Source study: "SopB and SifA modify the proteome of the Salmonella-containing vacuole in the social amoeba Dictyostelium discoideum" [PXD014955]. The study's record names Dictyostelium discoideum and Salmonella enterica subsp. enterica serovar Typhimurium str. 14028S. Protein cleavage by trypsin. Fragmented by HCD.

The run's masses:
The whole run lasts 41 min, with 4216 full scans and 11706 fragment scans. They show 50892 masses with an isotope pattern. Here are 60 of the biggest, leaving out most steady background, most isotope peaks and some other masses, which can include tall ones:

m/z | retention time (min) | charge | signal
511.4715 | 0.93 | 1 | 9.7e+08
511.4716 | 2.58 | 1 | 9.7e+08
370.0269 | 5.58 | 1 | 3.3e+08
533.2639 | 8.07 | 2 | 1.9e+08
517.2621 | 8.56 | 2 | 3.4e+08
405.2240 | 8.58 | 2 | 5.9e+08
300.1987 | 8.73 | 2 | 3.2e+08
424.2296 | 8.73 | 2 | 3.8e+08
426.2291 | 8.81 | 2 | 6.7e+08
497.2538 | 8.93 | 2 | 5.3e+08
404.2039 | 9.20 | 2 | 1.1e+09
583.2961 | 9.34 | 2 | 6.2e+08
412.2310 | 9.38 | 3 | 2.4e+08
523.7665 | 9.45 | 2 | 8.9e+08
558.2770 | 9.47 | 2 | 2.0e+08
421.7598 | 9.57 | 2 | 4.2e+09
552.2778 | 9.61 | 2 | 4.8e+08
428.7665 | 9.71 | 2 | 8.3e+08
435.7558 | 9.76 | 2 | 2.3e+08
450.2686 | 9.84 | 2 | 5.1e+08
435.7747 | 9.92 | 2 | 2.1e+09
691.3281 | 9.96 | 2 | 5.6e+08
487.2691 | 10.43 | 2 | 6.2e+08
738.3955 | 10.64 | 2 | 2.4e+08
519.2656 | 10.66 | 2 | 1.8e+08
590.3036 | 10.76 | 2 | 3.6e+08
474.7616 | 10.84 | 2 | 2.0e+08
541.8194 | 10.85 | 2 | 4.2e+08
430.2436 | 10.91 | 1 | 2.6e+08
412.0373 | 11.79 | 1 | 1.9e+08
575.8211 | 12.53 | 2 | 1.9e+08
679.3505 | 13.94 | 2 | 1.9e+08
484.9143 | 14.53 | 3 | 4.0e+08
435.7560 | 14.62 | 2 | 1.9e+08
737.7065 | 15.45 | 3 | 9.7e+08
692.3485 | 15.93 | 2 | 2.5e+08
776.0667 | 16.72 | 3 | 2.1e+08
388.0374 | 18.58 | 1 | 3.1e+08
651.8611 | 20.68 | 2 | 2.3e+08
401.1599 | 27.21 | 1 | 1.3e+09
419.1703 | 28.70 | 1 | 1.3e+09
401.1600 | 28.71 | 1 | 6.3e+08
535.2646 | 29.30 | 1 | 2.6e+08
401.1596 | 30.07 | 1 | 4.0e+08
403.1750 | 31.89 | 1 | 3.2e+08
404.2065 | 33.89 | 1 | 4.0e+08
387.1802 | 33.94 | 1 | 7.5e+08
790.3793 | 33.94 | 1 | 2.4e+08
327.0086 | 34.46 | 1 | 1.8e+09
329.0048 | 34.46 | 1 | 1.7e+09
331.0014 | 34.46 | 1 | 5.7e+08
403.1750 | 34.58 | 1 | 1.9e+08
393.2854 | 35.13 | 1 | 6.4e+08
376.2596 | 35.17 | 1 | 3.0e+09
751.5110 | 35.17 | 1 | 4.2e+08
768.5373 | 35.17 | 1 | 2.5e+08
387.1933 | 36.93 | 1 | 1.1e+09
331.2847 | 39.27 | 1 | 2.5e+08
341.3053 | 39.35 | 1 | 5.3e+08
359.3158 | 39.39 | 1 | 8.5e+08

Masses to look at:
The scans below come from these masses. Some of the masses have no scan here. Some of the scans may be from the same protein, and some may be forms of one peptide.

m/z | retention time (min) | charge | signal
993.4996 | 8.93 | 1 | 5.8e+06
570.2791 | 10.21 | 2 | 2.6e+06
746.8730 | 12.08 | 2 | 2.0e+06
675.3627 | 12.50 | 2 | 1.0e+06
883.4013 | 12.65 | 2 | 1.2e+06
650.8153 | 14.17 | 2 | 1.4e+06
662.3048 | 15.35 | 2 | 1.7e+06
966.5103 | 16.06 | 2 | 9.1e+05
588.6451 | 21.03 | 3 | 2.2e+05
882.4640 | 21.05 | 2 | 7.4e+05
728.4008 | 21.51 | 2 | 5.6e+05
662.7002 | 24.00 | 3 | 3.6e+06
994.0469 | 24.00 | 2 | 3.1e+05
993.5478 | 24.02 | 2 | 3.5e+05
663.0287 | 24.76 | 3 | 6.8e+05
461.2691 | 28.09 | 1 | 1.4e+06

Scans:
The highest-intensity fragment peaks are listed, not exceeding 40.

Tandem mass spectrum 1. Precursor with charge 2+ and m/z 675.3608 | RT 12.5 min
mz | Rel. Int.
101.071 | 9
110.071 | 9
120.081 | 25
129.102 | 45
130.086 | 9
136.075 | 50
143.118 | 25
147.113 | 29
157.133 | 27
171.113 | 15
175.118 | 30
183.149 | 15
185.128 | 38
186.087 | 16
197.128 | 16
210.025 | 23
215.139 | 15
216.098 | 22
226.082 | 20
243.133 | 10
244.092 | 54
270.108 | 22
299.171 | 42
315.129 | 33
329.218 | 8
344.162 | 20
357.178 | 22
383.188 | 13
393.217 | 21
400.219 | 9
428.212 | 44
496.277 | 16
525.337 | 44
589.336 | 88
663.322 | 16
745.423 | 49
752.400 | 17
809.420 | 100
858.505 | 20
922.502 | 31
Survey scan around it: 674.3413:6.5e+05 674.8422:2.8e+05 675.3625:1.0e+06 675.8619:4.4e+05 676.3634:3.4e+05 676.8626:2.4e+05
Peak identities:
y1	147.11
y3	393.22
y5	589.34
y6	752.40
y7	809.42
y8	922.50
b2	185.13
b3	299.17
b4	428.21
y1-H2O	129.10
y1-NH3	130.09
y3-CH4SO	329.22
y5-CH4SO	525.34
y7-CH4SO	745.42
y8-CH4SO	858.51
a2	157.13
a4	400.22
internal IG-CO	143.12
internal IG	171.11
internal AN	186.09
internal PV	197.13
internal EI-CO	215.14
internal NE-CO	216.10
internal NE-H2O	226.08
internal EI	243.13
internal NE	244.09
internal ANE	315.13
internal PVM[Oxidation]	344.16
internal NEI	357.18
immonium Y	136.08
Proposed peptide: IANEIGYPVM[Oxidation]VK
Chance of being right: 99%

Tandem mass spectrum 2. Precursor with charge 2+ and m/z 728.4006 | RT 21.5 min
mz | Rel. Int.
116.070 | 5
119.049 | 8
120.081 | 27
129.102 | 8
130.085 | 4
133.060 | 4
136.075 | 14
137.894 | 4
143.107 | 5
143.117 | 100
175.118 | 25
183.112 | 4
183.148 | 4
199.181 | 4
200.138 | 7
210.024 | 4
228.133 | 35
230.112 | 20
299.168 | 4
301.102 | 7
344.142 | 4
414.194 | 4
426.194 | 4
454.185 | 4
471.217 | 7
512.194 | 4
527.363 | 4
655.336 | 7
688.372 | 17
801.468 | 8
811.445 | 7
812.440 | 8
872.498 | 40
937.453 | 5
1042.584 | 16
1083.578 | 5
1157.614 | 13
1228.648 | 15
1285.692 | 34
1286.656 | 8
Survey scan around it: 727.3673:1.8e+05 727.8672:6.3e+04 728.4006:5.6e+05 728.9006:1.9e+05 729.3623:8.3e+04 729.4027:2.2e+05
Peak identities:
y1	175.12
y5	688.37
y6	801.47
y7	872.50
y9	1042.58
y10	1157.61
y11	1228.65
y12	1285.69
b2	228.13
b3	299.17
b4	414.19
b5	471.22
b7	655.34
a1	143.12
a2	200.14
Proposed peptide: [Carbamidomethyl]-IGADGIALWLVDR
Chance of being right: 85%

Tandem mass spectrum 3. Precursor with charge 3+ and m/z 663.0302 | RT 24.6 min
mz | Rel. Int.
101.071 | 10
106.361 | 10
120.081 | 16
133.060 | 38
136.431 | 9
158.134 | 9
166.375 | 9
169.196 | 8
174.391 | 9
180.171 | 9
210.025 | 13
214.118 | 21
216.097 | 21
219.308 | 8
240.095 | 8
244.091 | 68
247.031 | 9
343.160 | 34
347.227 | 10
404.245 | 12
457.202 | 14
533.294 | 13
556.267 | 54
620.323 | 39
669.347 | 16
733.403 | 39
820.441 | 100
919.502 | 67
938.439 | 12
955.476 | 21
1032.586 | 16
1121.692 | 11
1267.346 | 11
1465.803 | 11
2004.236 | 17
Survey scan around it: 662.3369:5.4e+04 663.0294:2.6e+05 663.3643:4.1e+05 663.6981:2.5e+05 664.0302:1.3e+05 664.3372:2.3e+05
Peak identities:
y3	347.23
y4	404.25
y5	533.29
y6	620.32
y7	733.40
y8	820.44
y9	919.50
y10	1032.59
b2	244.09
b3	343.16
b4	457.20
b5	556.27
b6	669.35
b9	955.48
b9-NH3	938.44
a2	216.10
internal VN	214.12
immonium Q	101.07
Proposed peptide: DQVNVISQALVSLSQ[Deamidated]GSLK
Chance of being right: 99%

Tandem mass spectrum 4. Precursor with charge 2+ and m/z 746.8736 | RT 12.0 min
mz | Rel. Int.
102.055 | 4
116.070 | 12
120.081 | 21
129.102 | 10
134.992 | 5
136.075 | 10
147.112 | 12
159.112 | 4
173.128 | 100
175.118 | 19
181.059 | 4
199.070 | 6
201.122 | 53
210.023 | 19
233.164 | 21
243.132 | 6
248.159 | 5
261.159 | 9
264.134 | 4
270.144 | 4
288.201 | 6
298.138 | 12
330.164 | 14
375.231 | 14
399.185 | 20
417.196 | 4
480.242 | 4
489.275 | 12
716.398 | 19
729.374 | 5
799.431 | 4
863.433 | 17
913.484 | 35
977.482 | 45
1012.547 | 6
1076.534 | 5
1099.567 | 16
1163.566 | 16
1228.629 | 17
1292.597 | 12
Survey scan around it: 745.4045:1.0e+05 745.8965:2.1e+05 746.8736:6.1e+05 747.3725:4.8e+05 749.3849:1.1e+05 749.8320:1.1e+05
Peak identities:
y1	175.12
y2	288.20
y3	375.23
y4	489.28
y6	716.40
y7	863.43
y8	977.48
y9	1076.53
y10	1163.57
b2	201.12
b3	330.16
b4	417.20
y7-CH4SO	799.43
y8-CH4SO	913.48
y8-H2O^2	480.24
y9-CH4SO	1012.55
b4-H2O	399.19
a2	173.13
internal IE	243.13
immonium E	102.06
Proposed peptide: SIESVNM[Oxidation]NLNSLR
Chance of being right: 99%

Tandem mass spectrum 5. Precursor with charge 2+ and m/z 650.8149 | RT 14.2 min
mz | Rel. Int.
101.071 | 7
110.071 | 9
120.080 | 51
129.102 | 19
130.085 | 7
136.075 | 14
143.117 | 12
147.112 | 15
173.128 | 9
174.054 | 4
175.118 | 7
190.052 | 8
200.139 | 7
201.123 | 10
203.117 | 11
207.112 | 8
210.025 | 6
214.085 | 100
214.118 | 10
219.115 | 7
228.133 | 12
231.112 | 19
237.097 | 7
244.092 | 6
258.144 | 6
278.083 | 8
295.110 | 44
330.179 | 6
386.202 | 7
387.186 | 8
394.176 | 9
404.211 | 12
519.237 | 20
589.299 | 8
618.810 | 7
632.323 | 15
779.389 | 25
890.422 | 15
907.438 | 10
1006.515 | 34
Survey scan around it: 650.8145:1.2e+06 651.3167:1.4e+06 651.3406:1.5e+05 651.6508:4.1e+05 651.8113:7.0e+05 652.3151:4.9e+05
Peak identities:
y1	147.11
y3	404.21
y4	519.24
y5	632.32
y6	779.39
y7	907.44
y8	1006.52
b2	295.11
b3	394.18
y1-H2O	129.10
y1-NH3	130.09
y2-H2O	258.14
y3-H2O	386.20
y3-NH3	387.19
y7-NH3	890.42
b2-CH4SO	231.11
b3-CH4SO	330.18
prec-CH4SO^2	618.81
internal VQ-CO	200.14
internal VQ	228.13
internal DQ	244.09
immonium Q	101.07
immonium F	120.08
Proposed peptide: FM[Oxidation]VQFIDQEK
Chance of being right: 99%

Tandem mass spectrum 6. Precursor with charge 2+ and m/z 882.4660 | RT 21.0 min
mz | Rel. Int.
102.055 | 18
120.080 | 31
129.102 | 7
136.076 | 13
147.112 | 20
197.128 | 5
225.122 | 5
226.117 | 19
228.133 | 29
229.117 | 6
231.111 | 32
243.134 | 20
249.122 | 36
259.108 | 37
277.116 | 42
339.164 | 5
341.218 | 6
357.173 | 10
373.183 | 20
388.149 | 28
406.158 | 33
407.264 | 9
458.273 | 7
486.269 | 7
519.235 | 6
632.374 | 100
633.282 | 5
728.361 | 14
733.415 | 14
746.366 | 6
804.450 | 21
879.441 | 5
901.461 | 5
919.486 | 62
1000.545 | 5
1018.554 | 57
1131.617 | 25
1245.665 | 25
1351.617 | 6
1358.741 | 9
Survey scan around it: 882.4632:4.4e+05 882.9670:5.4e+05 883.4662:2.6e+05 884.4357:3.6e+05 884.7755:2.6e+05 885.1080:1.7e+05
Peak identities:
y1	147.11
y3	407.26
y5	632.37
y6	733.42
y7	804.45
y8	919.49
y9	1018.55
y10	1131.62
y11	1245.67
y12	1358.74
b2	277.12
b3	406.16
b4	519.24
b5	633.28
b6	746.37
y1-H2O	129.10
y8-H2O	901.46
y9-H2O	1000.55
b2-H2O	259.11
b3-H2O	388.15
b6-H2O	728.36
a1	102.06
a2	249.12
internal EL-H2O	225.12
internal PQ	226.12
internal LN	228.13
internal EL	243.13
internal ELN-H2O	339.16
internal LNL	341.22
internal ELN	357.17
internal PQF	373.18
internal PQFI	486.27
immonium F	120.08
Proposed peptide: EFELNLVDATPQFIK
Chance of being right: 99%

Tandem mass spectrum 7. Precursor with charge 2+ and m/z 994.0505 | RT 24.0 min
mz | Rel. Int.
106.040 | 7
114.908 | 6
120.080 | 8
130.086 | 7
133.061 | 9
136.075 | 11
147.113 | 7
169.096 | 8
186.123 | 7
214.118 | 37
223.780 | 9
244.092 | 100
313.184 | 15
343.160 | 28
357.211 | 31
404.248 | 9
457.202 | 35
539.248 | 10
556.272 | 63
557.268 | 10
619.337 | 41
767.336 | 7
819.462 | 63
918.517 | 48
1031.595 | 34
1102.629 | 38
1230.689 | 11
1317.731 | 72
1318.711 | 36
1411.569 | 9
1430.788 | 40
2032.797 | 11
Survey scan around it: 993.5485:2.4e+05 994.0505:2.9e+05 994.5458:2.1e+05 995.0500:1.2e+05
Peak identities:
y1	147.11
y4	404.25
y6	619.34
y8	819.46
y9	918.52
y10	1031.60
y11	1102.63
y12	1230.69
y13	1317.73
b2	244.09
b3	343.16
b4	457.20
b5	556.27
y1-NH3	130.09
b5-NH3	539.25
internal VN-CO	186.12
internal VN	214.12
internal VNV	313.18
Proposed peptide: DQVNVISQALVSLSQGSLK selected as M+1
Chance of being right: 99%

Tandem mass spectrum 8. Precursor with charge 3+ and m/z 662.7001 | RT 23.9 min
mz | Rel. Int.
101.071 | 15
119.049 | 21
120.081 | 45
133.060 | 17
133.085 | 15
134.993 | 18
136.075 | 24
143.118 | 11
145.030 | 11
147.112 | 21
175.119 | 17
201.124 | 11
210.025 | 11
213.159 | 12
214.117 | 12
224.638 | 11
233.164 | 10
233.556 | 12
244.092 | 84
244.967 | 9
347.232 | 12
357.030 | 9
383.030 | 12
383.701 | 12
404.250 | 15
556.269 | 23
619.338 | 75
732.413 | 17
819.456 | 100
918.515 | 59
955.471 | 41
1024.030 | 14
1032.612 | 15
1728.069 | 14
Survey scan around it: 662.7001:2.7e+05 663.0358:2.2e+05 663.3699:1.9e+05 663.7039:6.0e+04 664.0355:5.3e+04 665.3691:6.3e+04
Compared with scan 3, this peptide measures about 0.99 Da lighter. The peaks in common include scan 3's b2, b5, b9, y3 and y4. Shifted by that mass: that scan's y6 to 619.34, y7 to 732.41, y8 to 819.46, y9 to 918.52.
Peak identities:
y1	147.11
y3	347.23
y4	404.25
y6	619.34
y7	732.41
y8	819.46
y9	918.52
b2	244.09
b5	556.27
b9	955.47
internal IS	201.12
internal VI	213.16
internal VN	214.12
immonium Q	101.07
Proposed peptide: DQVNVISQALVSLSQGSLK
Chance of being right: 99%

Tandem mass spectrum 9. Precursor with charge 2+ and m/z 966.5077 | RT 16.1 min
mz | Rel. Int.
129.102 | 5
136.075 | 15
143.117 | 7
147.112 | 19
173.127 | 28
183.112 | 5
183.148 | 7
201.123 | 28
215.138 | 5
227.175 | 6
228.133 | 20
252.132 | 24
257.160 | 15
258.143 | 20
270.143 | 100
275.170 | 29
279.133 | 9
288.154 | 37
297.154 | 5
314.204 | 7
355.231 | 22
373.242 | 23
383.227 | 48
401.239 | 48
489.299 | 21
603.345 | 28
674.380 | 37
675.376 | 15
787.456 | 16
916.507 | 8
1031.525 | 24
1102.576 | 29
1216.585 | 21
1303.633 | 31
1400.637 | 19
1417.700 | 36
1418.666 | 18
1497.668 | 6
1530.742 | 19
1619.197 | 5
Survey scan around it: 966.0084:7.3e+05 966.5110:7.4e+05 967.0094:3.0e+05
Peak identities:
y1	147.11
y2	275.17
y4	489.30
y5	603.35
y6	674.38
y7	787.46
y8	916.51
y9	1031.53
y10	1102.58
y12	1303.63
y13	1417.70
b2	201.12
b3	288.15
b4	401.24
y1-H2O	129.10
y2-H2O	257.16
y2-NH3	258.14
b2-H2O	183.11
b3-H2O	270.14
b4-H2O	383.23
a2	173.13
a4	373.24
internal TI	215.14
internal IL	227.18
internal LN	228.13
internal SIL	314.20
Proposed peptide: ISSILNSNADELANTIQK selected as M+1
Chance of being right: 99%

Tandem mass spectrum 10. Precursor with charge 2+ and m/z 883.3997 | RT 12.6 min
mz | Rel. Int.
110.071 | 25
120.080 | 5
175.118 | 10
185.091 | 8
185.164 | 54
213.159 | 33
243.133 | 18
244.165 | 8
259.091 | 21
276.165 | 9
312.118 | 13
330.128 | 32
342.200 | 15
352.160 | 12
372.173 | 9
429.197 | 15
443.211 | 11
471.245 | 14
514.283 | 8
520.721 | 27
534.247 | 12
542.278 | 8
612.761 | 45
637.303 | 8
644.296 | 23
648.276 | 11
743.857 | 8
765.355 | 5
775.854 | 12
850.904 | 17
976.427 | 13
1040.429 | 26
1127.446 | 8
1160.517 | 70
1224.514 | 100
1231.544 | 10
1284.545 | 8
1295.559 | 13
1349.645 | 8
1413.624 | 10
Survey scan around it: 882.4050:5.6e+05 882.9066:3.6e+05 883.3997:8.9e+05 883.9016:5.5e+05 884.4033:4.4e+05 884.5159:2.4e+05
Peak identities:
y1	175.12
y2	276.17
y4	534.25
y8	1040.43
y8^2	520.72
y9	1127.45
y10	1224.51
y10^2	612.76
y11	1295.56
y11^2	648.28
b2	213.16
b3	342.20
b4	471.25
b5	542.28
y8-CH4SO	976.43
y10-CH4SO	1160.52
y11-CH4SO	1231.54
a2	185.16
a5	514.28
internal PS	185.09
internal IE	243.13
internal EE	259.09
internal EEA-H2O	312.12
internal EEA	330.13
internal IEE	372.17
internal IEEA	443.21
immonium F	120.08
Proposed peptide: VIEEAPSPFM[Oxidation]DEETR
Chance of being right: 99%

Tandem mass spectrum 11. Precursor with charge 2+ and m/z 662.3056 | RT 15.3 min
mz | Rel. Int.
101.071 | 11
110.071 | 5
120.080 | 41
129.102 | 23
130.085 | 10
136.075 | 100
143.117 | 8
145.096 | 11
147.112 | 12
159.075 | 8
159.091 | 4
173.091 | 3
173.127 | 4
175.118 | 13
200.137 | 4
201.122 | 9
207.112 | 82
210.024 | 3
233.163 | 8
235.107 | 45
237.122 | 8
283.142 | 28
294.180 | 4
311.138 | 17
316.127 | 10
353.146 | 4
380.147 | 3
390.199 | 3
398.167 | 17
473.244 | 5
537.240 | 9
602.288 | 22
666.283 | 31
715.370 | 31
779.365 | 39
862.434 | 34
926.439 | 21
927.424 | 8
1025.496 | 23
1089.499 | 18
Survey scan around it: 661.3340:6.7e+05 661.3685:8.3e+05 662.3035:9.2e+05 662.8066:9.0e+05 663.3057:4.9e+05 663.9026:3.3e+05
Peak identities:
y1	175.12
y4	537.24
y5	666.28
y6	779.37
y7	926.44
y8	1089.50
b2	235.11
b3	398.17
y4-CH4SO	473.24
y5-CH4SO	602.29
y6-CH4SO	715.37
y7-CH4SO	862.43
y8-CH4SO	1025.50
a2	207.11
internal FY-CO	283.14
internal FY	311.14
internal FLE	390.20
immonium F	120.08
immonium Y	136.08
Proposed peptide: SFYFLEM[Oxidation]NTR
Chance of being right: 99%

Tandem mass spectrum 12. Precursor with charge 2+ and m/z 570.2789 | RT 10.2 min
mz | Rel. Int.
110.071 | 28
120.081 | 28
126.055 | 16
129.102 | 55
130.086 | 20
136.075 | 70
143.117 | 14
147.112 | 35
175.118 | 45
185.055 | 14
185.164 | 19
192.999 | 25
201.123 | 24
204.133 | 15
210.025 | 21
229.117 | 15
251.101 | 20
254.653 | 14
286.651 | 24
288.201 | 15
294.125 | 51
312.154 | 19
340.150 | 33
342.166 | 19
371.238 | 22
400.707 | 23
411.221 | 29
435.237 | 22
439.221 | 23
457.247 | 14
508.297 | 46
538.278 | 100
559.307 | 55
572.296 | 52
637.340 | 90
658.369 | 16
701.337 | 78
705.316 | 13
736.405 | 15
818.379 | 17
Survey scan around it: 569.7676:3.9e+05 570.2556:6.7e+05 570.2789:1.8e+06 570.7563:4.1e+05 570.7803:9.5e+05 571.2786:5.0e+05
Peak identities:
y1	175.12
y2	288.20
y3	435.24
y4	572.30
y4^2	286.65
y5	701.34
y6^2	400.71
y7^2	457.25
b3	340.15
b4	439.22
b6	705.32
y3-CH4SO	371.24
y4-CH4SO	508.30
y4-CH4SO^2	254.65
y5-CH4SO	637.34
y5-H2O^2	342.17
y6-CH4SO	736.41
a3	312.15
a4	411.22
prec-CH4SO^2	538.28
immonium H	110.07
Proposed peptide: [Gln->pyro-Glu]-QDLVEHM[Oxidation]IR
Chance of being right: 99%

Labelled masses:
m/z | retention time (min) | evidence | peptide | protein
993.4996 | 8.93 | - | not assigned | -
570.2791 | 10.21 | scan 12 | [Gln->pyro-Glu]-QDLVEHM[Oxidation]IR | pccA
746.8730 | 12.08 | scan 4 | SIESVNM[Oxidation]NLNSLR | L-type lectin-like domain-containing protein (Q8T2J5)
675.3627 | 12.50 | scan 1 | IANEIGYPVM[Oxidation]VK | pccA
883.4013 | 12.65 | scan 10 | VIEEAPSPFM[Oxidation]DEETR | pccA
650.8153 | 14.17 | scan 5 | FM[Oxidation]VQFIDQEK | pccA
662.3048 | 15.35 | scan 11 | SFYFLEM[Oxidation]NTR | pccA
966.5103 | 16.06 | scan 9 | ISSILNSNADELANTIQK selected as M+1 | L-type lectin-like domain-containing protein (Q8T2J5)
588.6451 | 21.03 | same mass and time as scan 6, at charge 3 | EFELNLVDATPQFIK | pccA
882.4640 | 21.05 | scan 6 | EFELNLVDATPQFIK | pccA
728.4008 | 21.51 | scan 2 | [Carbamidomethyl]-IGADGIALWLVDR | L-type lectin-like domain-containing protein (Q8T2J5)
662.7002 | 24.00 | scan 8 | DQVNVISQALVSLSQGSLK | L-type lectin-like domain-containing protein (Q8T2J5)
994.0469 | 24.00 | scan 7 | DQVNVISQALVSLSQGSLK selected as M+1 | L-type lectin-like domain-containing protein (Q8T2J5)
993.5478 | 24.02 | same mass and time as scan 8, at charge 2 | DQVNVISQALVSLSQGSLK | L-type lectin-like domain-containing protein (Q8T2J5)
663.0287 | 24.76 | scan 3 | DQVNVISQALVSLSQ[Deamidated]GSLK | L-type lectin-like domain-containing protein (Q8T2J5)
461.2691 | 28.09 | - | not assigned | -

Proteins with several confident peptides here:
- Scans 1, 5, 6, 10, 11 and 12: 6 peptides of propionyl-CoA carboxylase (pccA, Q553S7). These scans cover residues 177-188, 267-281, 312-321, 335-343, 561-570 and 577-591 of its 714 residues.
- Scans 2, 3, 4, 7, 8 and 9: 4 peptides of L-type lectin-like domain-containing protein (DDB_G0271968, Q8T2J5). These scans cover residues 107-119, 423-441, 491-503 and 516-533 of its 569 residues.